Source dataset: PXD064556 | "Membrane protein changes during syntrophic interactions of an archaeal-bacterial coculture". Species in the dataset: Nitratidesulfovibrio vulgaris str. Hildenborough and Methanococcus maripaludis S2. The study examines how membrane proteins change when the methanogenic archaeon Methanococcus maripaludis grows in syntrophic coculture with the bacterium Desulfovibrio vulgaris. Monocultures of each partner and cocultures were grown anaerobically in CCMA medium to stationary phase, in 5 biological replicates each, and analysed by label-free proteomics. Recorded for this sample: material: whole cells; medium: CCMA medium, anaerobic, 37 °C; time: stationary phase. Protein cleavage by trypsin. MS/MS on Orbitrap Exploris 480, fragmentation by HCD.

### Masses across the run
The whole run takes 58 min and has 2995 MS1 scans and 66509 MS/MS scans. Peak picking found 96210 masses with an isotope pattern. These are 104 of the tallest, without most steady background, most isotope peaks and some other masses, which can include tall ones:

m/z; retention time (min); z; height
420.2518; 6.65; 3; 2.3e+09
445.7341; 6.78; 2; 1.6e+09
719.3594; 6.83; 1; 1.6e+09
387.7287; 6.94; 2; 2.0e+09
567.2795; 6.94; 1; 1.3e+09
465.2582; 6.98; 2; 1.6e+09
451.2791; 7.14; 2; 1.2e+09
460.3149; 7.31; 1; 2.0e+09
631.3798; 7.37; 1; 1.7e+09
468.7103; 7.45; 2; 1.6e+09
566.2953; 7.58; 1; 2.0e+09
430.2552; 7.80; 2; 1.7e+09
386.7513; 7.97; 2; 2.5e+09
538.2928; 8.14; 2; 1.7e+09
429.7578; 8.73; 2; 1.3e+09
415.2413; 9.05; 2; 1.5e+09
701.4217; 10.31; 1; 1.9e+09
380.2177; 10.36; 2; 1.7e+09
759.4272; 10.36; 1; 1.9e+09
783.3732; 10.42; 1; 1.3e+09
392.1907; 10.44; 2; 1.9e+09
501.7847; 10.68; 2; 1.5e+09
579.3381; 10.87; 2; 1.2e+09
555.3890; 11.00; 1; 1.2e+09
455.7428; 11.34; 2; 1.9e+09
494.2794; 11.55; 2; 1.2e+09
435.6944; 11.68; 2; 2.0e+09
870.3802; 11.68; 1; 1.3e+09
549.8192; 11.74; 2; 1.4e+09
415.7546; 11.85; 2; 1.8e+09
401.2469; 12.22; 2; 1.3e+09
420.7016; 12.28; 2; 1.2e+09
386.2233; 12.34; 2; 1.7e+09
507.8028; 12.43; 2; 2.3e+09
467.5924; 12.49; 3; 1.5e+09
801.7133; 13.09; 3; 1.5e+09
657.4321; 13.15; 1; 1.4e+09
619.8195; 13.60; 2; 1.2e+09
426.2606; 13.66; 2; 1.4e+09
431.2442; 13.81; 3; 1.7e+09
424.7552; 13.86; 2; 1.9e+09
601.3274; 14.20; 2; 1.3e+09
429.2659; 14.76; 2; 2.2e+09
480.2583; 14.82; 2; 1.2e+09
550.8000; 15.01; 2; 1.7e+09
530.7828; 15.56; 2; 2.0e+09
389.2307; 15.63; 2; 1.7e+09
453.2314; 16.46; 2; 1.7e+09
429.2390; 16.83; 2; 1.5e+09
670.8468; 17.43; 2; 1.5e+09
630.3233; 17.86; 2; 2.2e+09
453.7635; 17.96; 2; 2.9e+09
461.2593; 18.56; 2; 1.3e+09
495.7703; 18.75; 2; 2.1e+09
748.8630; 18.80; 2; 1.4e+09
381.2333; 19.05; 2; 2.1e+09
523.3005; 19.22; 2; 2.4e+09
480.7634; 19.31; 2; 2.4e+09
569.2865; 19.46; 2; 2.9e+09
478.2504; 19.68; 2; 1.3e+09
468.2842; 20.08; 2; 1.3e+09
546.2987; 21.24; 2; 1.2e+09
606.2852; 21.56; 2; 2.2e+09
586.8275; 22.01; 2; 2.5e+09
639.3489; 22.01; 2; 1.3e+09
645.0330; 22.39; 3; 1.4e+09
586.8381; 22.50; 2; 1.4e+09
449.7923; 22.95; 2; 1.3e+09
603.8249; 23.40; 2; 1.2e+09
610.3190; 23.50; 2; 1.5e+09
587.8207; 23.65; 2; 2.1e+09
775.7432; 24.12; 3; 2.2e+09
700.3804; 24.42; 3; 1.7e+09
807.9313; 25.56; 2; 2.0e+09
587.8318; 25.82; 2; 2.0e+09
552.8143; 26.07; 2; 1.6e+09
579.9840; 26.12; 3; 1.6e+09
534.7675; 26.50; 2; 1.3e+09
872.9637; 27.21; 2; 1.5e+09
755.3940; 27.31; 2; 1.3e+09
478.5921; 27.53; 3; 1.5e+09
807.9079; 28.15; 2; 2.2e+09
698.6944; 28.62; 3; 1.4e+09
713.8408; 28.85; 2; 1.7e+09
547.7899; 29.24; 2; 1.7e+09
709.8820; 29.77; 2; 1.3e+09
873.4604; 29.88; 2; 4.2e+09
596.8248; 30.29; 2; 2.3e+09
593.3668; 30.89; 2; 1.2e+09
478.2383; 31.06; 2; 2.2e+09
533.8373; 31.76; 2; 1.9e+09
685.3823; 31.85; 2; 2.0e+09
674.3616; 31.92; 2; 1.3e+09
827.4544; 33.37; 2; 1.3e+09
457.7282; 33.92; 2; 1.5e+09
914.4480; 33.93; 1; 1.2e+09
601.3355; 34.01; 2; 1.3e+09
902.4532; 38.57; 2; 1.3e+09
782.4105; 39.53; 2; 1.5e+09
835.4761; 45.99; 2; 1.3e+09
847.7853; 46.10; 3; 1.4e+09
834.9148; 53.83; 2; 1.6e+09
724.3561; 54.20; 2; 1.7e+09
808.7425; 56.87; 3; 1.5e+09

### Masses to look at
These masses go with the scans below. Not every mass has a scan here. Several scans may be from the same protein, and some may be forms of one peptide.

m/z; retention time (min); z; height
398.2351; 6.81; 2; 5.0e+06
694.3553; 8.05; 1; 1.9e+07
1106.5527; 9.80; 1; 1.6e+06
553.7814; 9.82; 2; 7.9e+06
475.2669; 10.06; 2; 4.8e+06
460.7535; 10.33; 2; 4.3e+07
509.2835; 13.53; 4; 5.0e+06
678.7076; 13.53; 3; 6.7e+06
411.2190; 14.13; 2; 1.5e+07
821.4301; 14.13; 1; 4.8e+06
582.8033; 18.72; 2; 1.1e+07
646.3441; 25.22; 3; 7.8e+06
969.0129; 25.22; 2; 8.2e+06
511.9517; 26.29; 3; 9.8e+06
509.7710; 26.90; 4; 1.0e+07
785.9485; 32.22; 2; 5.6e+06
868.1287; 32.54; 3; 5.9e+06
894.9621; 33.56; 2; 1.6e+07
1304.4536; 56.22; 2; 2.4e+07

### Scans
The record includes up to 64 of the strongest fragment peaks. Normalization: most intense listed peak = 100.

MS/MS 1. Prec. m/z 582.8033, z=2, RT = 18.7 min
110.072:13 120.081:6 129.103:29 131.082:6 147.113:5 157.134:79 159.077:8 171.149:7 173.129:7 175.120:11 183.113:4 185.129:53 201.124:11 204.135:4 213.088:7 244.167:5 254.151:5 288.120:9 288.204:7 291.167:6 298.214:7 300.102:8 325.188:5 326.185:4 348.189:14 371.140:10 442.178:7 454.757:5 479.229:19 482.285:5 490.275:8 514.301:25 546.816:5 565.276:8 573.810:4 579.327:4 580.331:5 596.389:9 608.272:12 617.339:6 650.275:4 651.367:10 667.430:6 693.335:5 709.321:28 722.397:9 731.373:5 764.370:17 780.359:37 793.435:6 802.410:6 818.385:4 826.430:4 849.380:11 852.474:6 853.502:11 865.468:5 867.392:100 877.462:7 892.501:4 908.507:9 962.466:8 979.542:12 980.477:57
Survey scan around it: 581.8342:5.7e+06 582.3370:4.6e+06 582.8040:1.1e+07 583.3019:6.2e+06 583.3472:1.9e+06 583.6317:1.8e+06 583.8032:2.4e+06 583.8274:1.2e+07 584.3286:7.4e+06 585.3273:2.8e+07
Peak identities: 147.113 [y(1)] | 204.135 [y(2)] | 291.167 [y(3)] | 348.189 [y(4)] | 479.229 [y(5)] | 608.272 [y(6)] | 709.321 [y(7)] | 780.359 [y(8)] | 867.392 [y(9)] | 980.477 [y(10)] | 185.129 [b(2)] | 298.214 [b(3)] | 129.103 [y(1)-H2O] | 849.380 [y(9)-H2O] | 962.466 [y(10)-H2O] | 157.134 [a(2)] | 173.129 [int. IS-CO] | 183.113 [int. IS-H2O] | 201.124 [int. IS]
Assignment: AIISATEMGSGK (high, 99%)
Protein: Conserved hypothetical archaeal protein (MMP1223, Q6LXX3, Methanococcus maripaludis)
Apparently also in the isolation window: SAEIAQGFGER, 2+, precursor 582.79. Ions: 159.077 [b(2)] | 175.120 [y(1)] | 288.120 [b(3)] | 565.276 [y(5)] | 693.335 [y(6)] | 764.370 [y(7)]

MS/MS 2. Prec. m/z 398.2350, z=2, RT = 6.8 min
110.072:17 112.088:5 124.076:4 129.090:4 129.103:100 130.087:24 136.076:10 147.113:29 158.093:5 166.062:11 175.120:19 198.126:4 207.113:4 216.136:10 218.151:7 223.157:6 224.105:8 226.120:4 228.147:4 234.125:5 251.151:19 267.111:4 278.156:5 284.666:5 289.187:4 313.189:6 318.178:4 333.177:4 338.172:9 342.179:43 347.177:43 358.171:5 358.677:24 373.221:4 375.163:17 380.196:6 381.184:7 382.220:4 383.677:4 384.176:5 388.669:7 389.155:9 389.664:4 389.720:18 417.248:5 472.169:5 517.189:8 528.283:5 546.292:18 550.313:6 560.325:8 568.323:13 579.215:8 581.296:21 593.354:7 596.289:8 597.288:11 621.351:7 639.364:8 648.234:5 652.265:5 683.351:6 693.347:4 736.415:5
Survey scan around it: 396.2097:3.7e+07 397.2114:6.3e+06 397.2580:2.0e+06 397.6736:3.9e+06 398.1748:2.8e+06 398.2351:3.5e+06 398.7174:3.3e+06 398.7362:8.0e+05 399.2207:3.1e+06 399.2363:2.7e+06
Peak identities: 175.120 [y(1)] | 568.323 [y(6)] | 284.666 [y(6)(2+)] | 639.364 [y(7)] | 228.147 [b(2)] | 382.220 [b(4)] | 550.313 [b(6)] | 621.351 [b(7)] | 158.093 [y(1)-NH3] | 593.354 [a(7)] | 389.720 [precursor-NH3(2+)] | 112.088 [R-NH3 immonium]
Assignment: RAPGPAAR (fairly high, 90%)
Protein: Transcriptional regulator, LysR family (DVU_0309, Q72FA5, Nitratidesulfovibrio vulgaris)

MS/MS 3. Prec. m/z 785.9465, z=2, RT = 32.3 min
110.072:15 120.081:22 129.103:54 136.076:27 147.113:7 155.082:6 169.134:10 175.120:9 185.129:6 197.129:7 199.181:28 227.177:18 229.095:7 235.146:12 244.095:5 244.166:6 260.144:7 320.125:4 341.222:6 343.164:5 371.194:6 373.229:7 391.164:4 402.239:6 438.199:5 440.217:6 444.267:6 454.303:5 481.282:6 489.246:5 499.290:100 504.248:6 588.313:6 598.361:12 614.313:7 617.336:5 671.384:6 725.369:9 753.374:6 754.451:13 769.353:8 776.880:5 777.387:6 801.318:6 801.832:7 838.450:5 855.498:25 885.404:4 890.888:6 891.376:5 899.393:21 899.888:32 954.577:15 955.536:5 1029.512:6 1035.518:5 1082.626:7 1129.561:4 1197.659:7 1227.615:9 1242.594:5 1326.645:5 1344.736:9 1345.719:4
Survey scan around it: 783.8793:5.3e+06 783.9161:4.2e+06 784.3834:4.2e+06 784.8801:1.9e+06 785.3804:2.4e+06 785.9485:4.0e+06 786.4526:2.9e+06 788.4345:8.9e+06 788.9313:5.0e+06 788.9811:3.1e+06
Peak identities: 147.113 [y(1)] | 402.239 [y(4)] | 499.290 [y(5)] | 598.361 [y(6)] | 754.451 [y(8)] | 855.498 [y(9)] | 954.577 [y(10)] | 1082.626 [y(12)] | 1197.659 [y(13)] | 1344.736 [y(14)] | 227.177 [b(2)] | 617.336 [b(6)] | 129.103 [y(1)-H2O] | 481.282 [y(5)-H2O] | 955.536 [b(10)-H2O] | 199.181 [a(2)] | 169.134 [int. VP-CO] | 197.129 [int. VP] | 244.095 [int. DGA] | 320.125 [int. FDG] | 343.164 [int. DGAV] | 391.164 [int. FDGA] | 120.081 [F immonium]
Assignment: LIFDGAVTGVVPPTGK (high, 99%)
Protein: Conserved hypothetical archaeal protein (MMP1223, Q6LXX3, Methanococcus maripaludis)

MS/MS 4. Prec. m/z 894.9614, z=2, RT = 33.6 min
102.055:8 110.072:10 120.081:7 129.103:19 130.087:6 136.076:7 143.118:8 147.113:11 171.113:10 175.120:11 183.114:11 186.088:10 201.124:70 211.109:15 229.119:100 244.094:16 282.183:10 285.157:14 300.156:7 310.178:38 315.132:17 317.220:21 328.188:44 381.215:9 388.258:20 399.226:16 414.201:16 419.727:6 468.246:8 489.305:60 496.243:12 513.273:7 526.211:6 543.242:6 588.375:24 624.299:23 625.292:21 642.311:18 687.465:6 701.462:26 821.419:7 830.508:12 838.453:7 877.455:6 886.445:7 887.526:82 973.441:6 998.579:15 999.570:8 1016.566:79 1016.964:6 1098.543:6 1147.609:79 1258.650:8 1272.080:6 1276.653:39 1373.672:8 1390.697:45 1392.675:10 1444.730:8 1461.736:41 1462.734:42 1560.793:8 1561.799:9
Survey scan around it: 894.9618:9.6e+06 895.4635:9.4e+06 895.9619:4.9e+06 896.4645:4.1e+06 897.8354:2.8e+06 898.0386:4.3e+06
Peak identities: 147.113 [y(1)] | 317.220 [y(3)] | 388.258 [y(4)] | 489.305 [y(5)] | 588.375 [y(6)] | 701.462 [y(7)] | 830.508 [y(8)] | 887.526 [y(9)] | 1016.566 [y(10)] | 1147.609 [y(11)] | 1276.653 [y(12)] | 1390.697 [y(13)] | 1461.736 [y(14)] | 1560.793 [y(15)] | 229.119 [b(2)] | 328.188 [b(3)] | 399.226 [b(4)] | 513.273 [b(5)] | 642.311 [b(6)] | 129.103 [y(1)-H2O] | 130.087 [y(1)-NH3] | 1258.650 [y(12)-H2O] | 1373.672 [y(13)-NH3] | 211.109 [b(2)-H2O] | 310.178 [b(3)-H2O] | 381.215 [b(4)-H2O] | 496.243 [b(5)-NH3] | 624.299 [b(6)-H2O] | 625.292 [b(6)-NH3] | 102.055 [a(1)] | 201.124 [a(2)] | 886.445 [precursor-NH3(2+)] | 143.118 [int. VA-CO] | 171.113 [int. VA] | 186.088 [int. AN] | 244.094 [int. NE] | 285.157 [int. VAN] | 300.156 [int. GEL] | 315.132 [int. ANE] | 414.201 [int. VANE] | 1462.734 [y(14)+i] | 1561.799 [y(15)+i]
Assignment: EVVANEMEGELVTAGLK (high, 99%)
Protein: Conserved hypothetical archaeal protein (MMP1223, Q6LXX3, Methanococcus maripaludis)

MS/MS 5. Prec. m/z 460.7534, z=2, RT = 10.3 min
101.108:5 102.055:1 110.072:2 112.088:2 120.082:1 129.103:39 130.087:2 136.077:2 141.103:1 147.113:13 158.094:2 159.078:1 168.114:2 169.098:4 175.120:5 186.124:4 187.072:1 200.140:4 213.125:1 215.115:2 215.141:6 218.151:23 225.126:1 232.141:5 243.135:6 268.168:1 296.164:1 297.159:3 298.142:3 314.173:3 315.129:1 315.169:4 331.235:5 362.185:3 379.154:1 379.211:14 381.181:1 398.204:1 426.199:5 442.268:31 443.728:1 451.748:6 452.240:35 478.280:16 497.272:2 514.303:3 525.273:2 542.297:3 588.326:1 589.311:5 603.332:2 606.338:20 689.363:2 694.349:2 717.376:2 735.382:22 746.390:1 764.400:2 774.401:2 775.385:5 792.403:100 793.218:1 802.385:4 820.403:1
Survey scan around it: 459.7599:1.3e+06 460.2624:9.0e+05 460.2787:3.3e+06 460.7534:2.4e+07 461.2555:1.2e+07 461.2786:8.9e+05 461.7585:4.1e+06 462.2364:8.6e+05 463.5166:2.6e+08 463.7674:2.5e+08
Peak identities: 175.120 [y(1)] | 232.141 [y(2)] | 379.211 [y(3)] | 478.280 [y(4)] | 606.338 [y(5)] | 735.382 [y(6)] | 792.403 [y(7)] | 186.124 [b(2)] | 315.169 [b(3)] | 542.297 [b(5)] | 689.363 [b(6)] | 746.390 [b(7)] | 158.094 [y(1)-NH3] | 215.115 [y(2)-NH3] | 362.185 [y(3)-NH3] | 589.311 [y(5)-NH3] | 717.376 [y(6)-H2O] | 774.401 [y(7)-H2O] | 775.385 [y(7)-NH3] | 168.114 [b(2)-H2O] | 169.098 [b(2)-NH3] | 297.159 [b(3)-H2O] | 298.142 [b(3)-NH3] | 426.199 [b(4)-NH3] | 525.273 [b(5)-NH3] | 101.108 [a(1)] | 514.303 [a(5)] | 451.748 [precursor-H2O(2+)] | 452.240 [precursor-NH3(2+)] | 159.078 [int. GE-CO] | 187.072 [int. GE] | 315.129 [int. GEQ] | 102.055 [E immonium] | 112.088 [R-NH3 immonium] | 120.082 [F immonium]
Assignment: KGEQVFGR (high, 99%)
Protein: Conserved hypothetical archaeal protein (MMP1223, Q6LXX3, Methanococcus maripaludis)

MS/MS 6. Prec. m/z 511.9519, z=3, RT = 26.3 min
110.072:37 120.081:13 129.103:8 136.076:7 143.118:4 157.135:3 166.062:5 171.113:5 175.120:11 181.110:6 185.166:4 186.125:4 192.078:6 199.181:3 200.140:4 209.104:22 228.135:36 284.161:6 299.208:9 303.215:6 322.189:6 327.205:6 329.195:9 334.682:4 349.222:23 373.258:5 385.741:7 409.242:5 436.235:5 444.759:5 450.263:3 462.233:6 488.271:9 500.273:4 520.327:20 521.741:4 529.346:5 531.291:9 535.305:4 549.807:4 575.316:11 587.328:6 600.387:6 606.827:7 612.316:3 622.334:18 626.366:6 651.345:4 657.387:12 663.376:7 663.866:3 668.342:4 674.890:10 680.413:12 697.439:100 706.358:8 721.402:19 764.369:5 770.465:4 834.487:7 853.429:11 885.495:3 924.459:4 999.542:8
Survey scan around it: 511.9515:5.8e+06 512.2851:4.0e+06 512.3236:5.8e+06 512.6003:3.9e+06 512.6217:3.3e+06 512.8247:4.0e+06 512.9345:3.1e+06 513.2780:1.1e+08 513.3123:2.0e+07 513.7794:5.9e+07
Peak identities: 175.120 [y(1)] | 373.258 [y(3)] | 520.327 [y(4)] | 657.387 [y(5)] | 329.195 [y(5)(2+)] | 770.465 [y(6)] | 385.741 [y(6)(2+)] | 885.495 [y(7)] | 999.542 [y(8)] | 500.273 [y(8)(2+)] | 549.807 [y(9)(2+)] | 606.827 [y(10)(2+)] | 663.376 [y(11)(2+)] | 488.271 [y(12)(3+)] | 209.104 [b(2)] | 322.189 [b(3)] | 436.235 [b(4)] | 535.305 [b(5)] | 764.369 [b(7)] | 181.110 [a(2)] | 327.205 [int. LNV] | 110.072 [H immonium] | 120.081 [F immonium]
Assignment: AHLNVNDLHFVVR (high, 99%)
Protein: Conserved hypothetical archaeal protein (MMP1223, Q6LXX3, Methanococcus maripaludis)

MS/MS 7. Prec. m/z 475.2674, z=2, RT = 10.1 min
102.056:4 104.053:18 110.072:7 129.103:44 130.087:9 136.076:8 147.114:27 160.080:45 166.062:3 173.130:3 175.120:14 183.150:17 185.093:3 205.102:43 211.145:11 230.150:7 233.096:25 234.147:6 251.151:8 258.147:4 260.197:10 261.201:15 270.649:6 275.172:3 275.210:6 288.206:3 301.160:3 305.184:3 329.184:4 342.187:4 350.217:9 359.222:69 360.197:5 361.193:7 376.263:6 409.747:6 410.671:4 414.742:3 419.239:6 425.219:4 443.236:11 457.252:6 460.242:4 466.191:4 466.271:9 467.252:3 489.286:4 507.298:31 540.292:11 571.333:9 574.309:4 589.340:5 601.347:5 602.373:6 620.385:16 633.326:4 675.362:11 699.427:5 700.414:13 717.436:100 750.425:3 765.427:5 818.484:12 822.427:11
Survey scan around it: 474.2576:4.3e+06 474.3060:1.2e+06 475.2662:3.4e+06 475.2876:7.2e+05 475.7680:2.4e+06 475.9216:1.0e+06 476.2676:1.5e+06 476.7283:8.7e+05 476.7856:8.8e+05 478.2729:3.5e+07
Peak identities: 147.114 [y(1)] | 275.210 [y(2)] | 507.298 [y(4)] | 620.385 [y(5)] | 717.436 [y(6)] | 359.222 [y(6)(2+)] | 818.484 [y(7)] | 409.747 [y(7)(2+)] | 233.096 [b(2)] | 443.236 [b(4)] | 129.103 [y(1)-H2O] | 130.087 [y(1)-NH3] | 489.286 [y(4)-H2O] | 602.373 [y(5)-H2O] | 699.427 [y(6)-H2O] | 700.414 [y(6)-NH3] | 350.217 [y(6)-H2O(2+)] | 205.102 [a(2)] | 183.150 [int. PI-CO] | 211.145 [int. PI] | 230.150 [int. TK] | 342.187 [int. PIM] | 361.193 [int. MTK] | 571.333 [int. PIMTK] | 104.053 [M immonium]
Assignment: MTPIMTKK (high, 99%)
Protein: Conserved hypothetical archaeal protein (MMP1223, Q6LXX3, Methanococcus maripaludis)

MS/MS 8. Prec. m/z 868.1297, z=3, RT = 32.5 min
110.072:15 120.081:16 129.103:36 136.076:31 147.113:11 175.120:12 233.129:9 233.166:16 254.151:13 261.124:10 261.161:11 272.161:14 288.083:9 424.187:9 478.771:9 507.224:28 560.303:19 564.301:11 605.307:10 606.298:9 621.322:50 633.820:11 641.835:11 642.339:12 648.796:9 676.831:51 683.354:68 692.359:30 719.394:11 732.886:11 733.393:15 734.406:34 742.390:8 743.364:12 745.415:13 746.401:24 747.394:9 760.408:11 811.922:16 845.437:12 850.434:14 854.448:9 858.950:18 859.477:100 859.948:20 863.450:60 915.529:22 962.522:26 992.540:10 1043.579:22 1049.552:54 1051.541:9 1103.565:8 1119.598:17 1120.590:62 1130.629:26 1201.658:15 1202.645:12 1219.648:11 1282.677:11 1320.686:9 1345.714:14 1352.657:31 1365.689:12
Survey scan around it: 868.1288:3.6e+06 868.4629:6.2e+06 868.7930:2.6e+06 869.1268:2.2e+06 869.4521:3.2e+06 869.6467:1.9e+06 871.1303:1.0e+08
Peak identities: 147.113 [y(1)] | 564.301 [y(5)] | 621.322 [y(6)] | 734.406 [y(7)] | 863.450 [y(8)] | 962.522 [y(9)] | 1049.552 [y(10)] | 1120.590 [y(11)] | 1219.648 [y(12)] | 742.390 [y(14)(2+)] | 254.151 [b(3)] | 746.401 [b(7)] | 859.477 [b(8)] | 478.771 [b(9)(2+)] | 1119.598 [b(10)] | 560.303 [b(10)(2+)] | 641.835 [b(11)(2+)] | 692.359 [b(12)(2+)] | 845.437 [y(8)-H2O] | 1103.565 [y(11)-NH3] | 1201.658 [y(12)-H2O] | 1365.689 [b(12)-H2O] | 683.354 [b(12)-H2O(2+)] | 732.886 [b(13)-H2O(2+)] | 811.922 [b(15)-H2O(2+)] | 129.103 [a(2)] | 233.129 [int. PY-CO] | 261.124 [int. PY] | 272.161 [int. TVA] | 424.187 [int. PYY] | 110.072 [H immonium] | 136.076 [Y immonium] | 642.339 [b(11)(2+)+i] | 733.393 [b(13)-H2O(2+)+i]
Assignment: VGPNQHILPYYTVASVELGNTTTK (high, 99%)
Protein: Conserved hypothetical archaeal protein (MMP1223, Q6LXX3, Methanococcus maripaludis)

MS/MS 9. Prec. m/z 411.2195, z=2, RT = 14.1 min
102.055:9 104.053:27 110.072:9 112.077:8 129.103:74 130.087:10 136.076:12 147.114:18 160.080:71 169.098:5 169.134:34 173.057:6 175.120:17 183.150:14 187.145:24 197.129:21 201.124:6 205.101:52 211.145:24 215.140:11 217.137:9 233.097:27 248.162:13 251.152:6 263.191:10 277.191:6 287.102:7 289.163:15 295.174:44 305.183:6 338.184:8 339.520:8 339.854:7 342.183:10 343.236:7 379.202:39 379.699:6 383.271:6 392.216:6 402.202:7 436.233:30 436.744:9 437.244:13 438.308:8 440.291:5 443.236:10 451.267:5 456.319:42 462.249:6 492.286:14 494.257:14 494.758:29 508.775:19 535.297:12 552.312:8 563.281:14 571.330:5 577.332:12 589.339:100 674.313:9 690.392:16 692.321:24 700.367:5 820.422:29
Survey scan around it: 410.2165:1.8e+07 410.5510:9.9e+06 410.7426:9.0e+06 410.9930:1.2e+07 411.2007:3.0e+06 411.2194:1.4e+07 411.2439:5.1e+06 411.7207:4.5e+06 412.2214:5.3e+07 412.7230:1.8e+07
Against scan 7, the neutral mass is about 128.10 Da lighter. Recurring here: scan 7's b(2), b(4) and y(1). Shifted by that mass, divided by the ion's charge: that scan's y(4) to 379.202 (y(3) here), y(5) to 492.286 (y(4) here), y(6) to 589.339 (y(5) here), y(6)(2+) to 295.174 (y(5)(2+) here), y(7) to 690.392 (y(6) here).
Peak identities: 147.114 [y(1)] | 248.162 [y(2)] | 379.202 [y(3)] | 492.286 [y(4)] | 589.339 [y(5)] | 295.174 [y(5)(2+)] | 690.392 [y(6)] | 233.097 [b(2)] | 443.236 [b(4)] | 129.103 [y(1)-H2O] | 130.087 [y(1)-NH3] | 571.330 [y(5)-H2O] | 205.101 [a(2)] | 342.183 [int. PIM] | 104.053 [M immonium]
Assignment: MTPIMTK (high, 99%)
Protein: Conserved hypothetical archaeal protein (MMP1223, Q6LXX3, Methanococcus maripaludis)
Apparently also in the isolation window: TIKLPAPVKEGNSSAK, 4+, precursor 410.74. Ions: 215.140 [b(2)] | 305.183 [y(3)] | 343.236 [b(3)] | 392.216 [y(4)] | 456.319 [b(4)] | 563.281 [y(6)] | 692.321 [y(7)] | 820.422 [y(8)]

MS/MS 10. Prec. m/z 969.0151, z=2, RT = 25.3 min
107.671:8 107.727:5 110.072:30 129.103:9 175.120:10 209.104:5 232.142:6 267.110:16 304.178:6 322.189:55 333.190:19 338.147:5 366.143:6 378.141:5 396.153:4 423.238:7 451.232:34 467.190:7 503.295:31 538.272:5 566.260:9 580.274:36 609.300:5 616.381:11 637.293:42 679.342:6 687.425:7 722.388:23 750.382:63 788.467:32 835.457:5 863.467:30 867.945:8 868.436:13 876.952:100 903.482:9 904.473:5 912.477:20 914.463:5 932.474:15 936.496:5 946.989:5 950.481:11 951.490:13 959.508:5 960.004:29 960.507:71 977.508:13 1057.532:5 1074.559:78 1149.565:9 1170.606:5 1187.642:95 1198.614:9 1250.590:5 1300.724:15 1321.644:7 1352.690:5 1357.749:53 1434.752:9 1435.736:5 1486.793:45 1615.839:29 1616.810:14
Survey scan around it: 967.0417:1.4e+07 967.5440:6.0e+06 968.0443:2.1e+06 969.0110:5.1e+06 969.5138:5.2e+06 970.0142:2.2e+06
Peak identities: 175.120 [y(1)] | 232.142 [y(2)] | 333.190 [y(3)] | 503.295 [y(5)] | 616.381 [y(6)] | 788.467 [y(8)] | 960.507 [y(10)] | 1074.559 [y(11)] | 1187.642 [y(12)] | 1300.724 [y(13)] | 1357.749 [y(14)] | 1486.793 [y(15)] | 1615.839 [y(16)] | 876.952 [y(17)(2+)] | 912.477 [y(18)(2+)] | 322.189 [b(3)] | 451.232 [b(4)] | 580.274 [b(5)] | 637.293 [b(6)] | 750.382 [b(7)] | 863.467 [b(8)] | 977.508 [b(9)] | 1149.565 [b(11)] | 1321.644 [b(13)] | 1057.532 [y(11)-NH3] | 867.945 [y(17)-H2O(2+)] | 868.436 [y(17)-NH3(2+)] | 304.178 [b(3)-H2O] | 959.508 [b(9)-H2O] | 423.238 [a(4)] | 609.300 [a(6)] | 722.388 [a(7)] | 960.004 [precursor-H2O(2+)] | 209.104 [int. AH] | 267.110 [int. HE] | 338.147 [int. AHE] | 378.141 [int. HEE-H2O] | 396.153 [int. HEE] | 467.190 [int. AHEE] | 110.072 [H immonium]
Assignment: IAHEEGIINGDTAIGITGR (high, 99%)
Protein: Conserved hypothetical archaeal protein (MMP1223, Q6LXX3, Methanococcus maripaludis)

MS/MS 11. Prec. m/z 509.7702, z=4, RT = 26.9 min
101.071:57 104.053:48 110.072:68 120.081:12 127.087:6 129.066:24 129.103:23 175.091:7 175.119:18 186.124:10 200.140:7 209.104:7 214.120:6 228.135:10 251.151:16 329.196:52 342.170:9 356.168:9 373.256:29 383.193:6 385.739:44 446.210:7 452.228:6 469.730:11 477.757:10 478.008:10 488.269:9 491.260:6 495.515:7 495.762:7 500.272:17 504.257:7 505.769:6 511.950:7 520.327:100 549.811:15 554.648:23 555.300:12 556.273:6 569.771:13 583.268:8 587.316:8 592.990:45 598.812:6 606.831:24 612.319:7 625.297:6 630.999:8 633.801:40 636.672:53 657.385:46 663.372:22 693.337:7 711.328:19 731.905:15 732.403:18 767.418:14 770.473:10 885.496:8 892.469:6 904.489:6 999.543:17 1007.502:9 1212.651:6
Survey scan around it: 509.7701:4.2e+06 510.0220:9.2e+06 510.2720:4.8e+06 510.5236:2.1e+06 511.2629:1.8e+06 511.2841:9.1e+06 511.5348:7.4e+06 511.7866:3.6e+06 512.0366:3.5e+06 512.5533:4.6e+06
Against scan 6, the neutral mass is about 502.22 Da heavier. Shared peaks include that scan's y(6)(2+), y(7), y(8), y(8)(2+), y(9)(2+), y(10)(2+), y(11)(2+) and y(12)(3+). Shifted by that mass: that scan's b(2) to 711.328 (b(7) here).
Peak identities: 175.119 [y(1)] | 373.256 [y(3)] | 520.327 [y(4)] | 657.385 [y(5)] | 329.196 [y(5)(2+)] | 770.473 [y(6)] | 385.739 [y(6)(2+)] | 885.496 [y(7)] | 999.543 [y(8)] | 500.272 [y(8)(2+)] | 549.811 [y(9)(2+)] | 1212.651 [y(10)] | 606.831 [y(10)(2+)] | 663.372 [y(11)(2+)] | 731.905 [y(12)(2+)] | 488.269 [y(12)(3+)] | 767.418 [y(13)(2+)] | 511.950 [y(13)(3+)] | 554.648 [y(14)(3+)] | 592.990 [y(15)(3+)] | 636.672 [y(16)(3+)] | 477.757 [y(16)(4+)] | 495.515 [y(17)(4+)] | 129.066 [b(2)] | 711.328 [b(7)] | 356.168 [b(7)(2+)] | 469.730 [b(9)(2+)] | 633.801 [b(12)(2+)] | 101.071 [a(2)] | 186.124 [int. NV-CO] | 200.140 [int. KA] | 209.104 [int. AH] | 214.120 [int. NV] | 228.135 [int. LN] | 251.151 [int. HL] | 446.210 [int. AMDK] | 452.228 [int. DKAH] | 104.053 [M immonium] | 110.072 [H immonium] | 120.081 [F immonium] | 478.008 [y(16)(4+)+i] | 495.762 [y(17)(4+)+i] | 732.403 [y(12)(2+)+i]
Assignment: GAMDKAHLNVNDLHFVVR (high, 99%)
Protein: Conserved hypothetical archaeal protein (MMP1223, Q6LXX3, Methanococcus maripaludis)

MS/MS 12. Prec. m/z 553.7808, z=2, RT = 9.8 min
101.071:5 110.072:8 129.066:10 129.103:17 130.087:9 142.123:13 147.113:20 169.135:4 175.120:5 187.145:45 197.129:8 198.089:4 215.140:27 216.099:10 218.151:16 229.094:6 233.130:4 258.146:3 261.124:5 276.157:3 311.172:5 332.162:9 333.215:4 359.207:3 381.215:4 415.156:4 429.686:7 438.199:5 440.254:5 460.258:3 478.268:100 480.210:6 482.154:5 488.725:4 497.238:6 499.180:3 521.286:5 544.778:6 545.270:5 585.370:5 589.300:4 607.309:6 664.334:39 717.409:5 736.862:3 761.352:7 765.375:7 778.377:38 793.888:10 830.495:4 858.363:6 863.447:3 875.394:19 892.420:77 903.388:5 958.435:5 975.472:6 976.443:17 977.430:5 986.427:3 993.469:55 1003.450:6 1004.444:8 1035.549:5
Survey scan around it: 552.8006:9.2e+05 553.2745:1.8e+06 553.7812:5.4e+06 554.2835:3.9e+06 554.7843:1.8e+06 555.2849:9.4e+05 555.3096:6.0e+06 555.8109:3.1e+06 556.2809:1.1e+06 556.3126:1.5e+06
Peak identities: 147.113 [y(1)] | 218.151 [y(2)] | 381.215 [y(3)] | 478.268 [y(4)] | 607.309 [y(5)] | 664.334 [y(6)] | 778.377 [y(7)] | 892.420 [y(8)] | 993.469 [y(9)] | 497.238 [y(9)(2+)] | 215.140 [b(2)] | 129.103 [y(1)-H2O] | 130.087 [y(1)-NH3] | 460.258 [y(4)-H2O] | 589.300 [y(5)-H2O] | 761.352 [y(7)-NH3] | 875.394 [y(8)-NH3] | 438.199 [y(8)-NH3(2+)] | 976.443 [y(9)-NH3] | 488.725 [y(9)-NH3(2+)] | 197.129 [b(2)-H2O] | 311.172 [b(3)-H2O] | 187.145 [a(2)] | 544.778 [precursor-H2O(2+)] | 545.270 [precursor-NH3(2+)] | 198.089 [int. TN-H2O] | 216.099 [int. TN] | 229.094 [int. NN] | 233.130 [int. PY-CO] | 261.124 [int. PY] | 332.162 [int. PYA] | 415.156 [int. NNGE]
Assignment: ITNNGEPYAK (high, 99%)
Protein: Conserved hypothetical archaeal protein (MMP1223, Q6LXX3, Methanococcus maripaludis)

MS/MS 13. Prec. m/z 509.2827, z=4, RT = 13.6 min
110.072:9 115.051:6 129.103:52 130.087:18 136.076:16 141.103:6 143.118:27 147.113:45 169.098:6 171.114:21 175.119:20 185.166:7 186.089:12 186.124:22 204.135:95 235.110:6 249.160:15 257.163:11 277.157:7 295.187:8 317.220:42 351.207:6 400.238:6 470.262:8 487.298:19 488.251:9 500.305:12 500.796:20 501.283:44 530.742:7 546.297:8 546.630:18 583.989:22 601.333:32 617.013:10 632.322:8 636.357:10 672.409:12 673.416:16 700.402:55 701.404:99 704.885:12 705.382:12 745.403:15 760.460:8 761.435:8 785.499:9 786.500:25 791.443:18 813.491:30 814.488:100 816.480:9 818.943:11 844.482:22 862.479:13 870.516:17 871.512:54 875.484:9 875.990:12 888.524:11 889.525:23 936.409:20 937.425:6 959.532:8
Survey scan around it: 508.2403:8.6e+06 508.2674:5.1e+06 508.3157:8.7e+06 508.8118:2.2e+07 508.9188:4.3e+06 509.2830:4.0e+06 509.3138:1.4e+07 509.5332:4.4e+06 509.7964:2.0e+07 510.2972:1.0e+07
Peak identities: 147.113 [y(1)] | 400.238 [y(7)(2+)] | 636.357 [y(12)(2+)] | 704.885 [y(13)(2+)] | 470.262 [y(13)(3+)] | 761.435 [y(14)(2+)] | 818.943 [y(15)(2+)] | 875.484 [y(16)(2+)] | 583.989 [y(16)(3+)] | 617.013 [y(17)(3+)] | 115.051 [b(2)] | 186.089 [b(3)] | 546.297 [b(11)(2+)] | 129.103 [y(1)-H2O] | 130.087 [y(1)-NH3] | 745.403 [b(8)-H2O] | 110.072 [H immonium] | 705.382 [y(13)(2+)+i] | 875.990 [y(16)(2+)+i]
Assignment: GGAVLDIHAEKGSPNKELAK (high, 99%)
Protein: Conserved hypothetical archaeal protein (MMP1223, Q6LXX3, Methanococcus maripaludis)

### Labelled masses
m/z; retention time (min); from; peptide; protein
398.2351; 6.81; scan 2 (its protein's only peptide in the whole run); RAPGPAAR; Transcriptional regulator, LysR family (Q72FA5) (rests on one peptide)
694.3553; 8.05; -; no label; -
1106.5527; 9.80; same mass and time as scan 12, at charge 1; ITNNGEPYAK; Conserved hypothetical archaeal protein (Q6LXX3)
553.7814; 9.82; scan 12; ITNNGEPYAK; Conserved hypothetical archaeal protein (Q6LXX3)
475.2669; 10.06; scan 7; MTPIMTKK; Conserved hypothetical archaeal protein (Q6LXX3)
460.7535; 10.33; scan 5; KGEQVFGR; Conserved hypothetical archaeal protein (Q6LXX3)
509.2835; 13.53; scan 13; GGAVLDIHAEKGSPNKELAK; Conserved hypothetical archaeal protein (Q6LXX3)
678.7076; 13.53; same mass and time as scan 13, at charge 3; GGAVLDIHAEKGSPNKELAK; Conserved hypothetical archaeal protein (Q6LXX3)
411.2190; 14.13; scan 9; MTPIMTK; Conserved hypothetical archaeal protein (Q6LXX3)
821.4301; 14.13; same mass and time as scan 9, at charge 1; MTPIMTK; Conserved hypothetical archaeal protein (Q6LXX3)
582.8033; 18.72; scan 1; AIISATEMGSGK; Conserved hypothetical archaeal protein (Q6LXX3)
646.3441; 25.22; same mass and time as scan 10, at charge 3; IAHEEGIINGDTAIGITGR; Conserved hypothetical archaeal protein (Q6LXX3)
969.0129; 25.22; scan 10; IAHEEGIINGDTAIGITGR; Conserved hypothetical archaeal protein (Q6LXX3)
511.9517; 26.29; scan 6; AHLNVNDLHFVVR; Conserved hypothetical archaeal protein (Q6LXX3)
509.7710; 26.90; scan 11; GAMDKAHLNVNDLHFVVR; Conserved hypothetical archaeal protein (Q6LXX3)
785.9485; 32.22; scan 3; LIFDGAVTGVVPPTGK; Conserved hypothetical archaeal protein (Q6LXX3)
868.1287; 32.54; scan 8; VGPNQHILPYYTVASVELGNTTTK; Conserved hypothetical archaeal protein (Q6LXX3)
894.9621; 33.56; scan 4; EVVANEMEGELVTAGLK; Conserved hypothetical archaeal protein (Q6LXX3)
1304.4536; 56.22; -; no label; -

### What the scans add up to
- Scans 1, 3, 4, 5, 6, 7, 8, 9, 10, 11, 12 and 13: 12 peptides of Conserved hypothetical archaeal protein (MMP1223, Q6LXX3, Methanococcus maripaludis). These scans cover residues 35-70, 89-96, 118-135, 170-177, 192-224, 251-260, 287-306 and 394-412 of its 492 residues.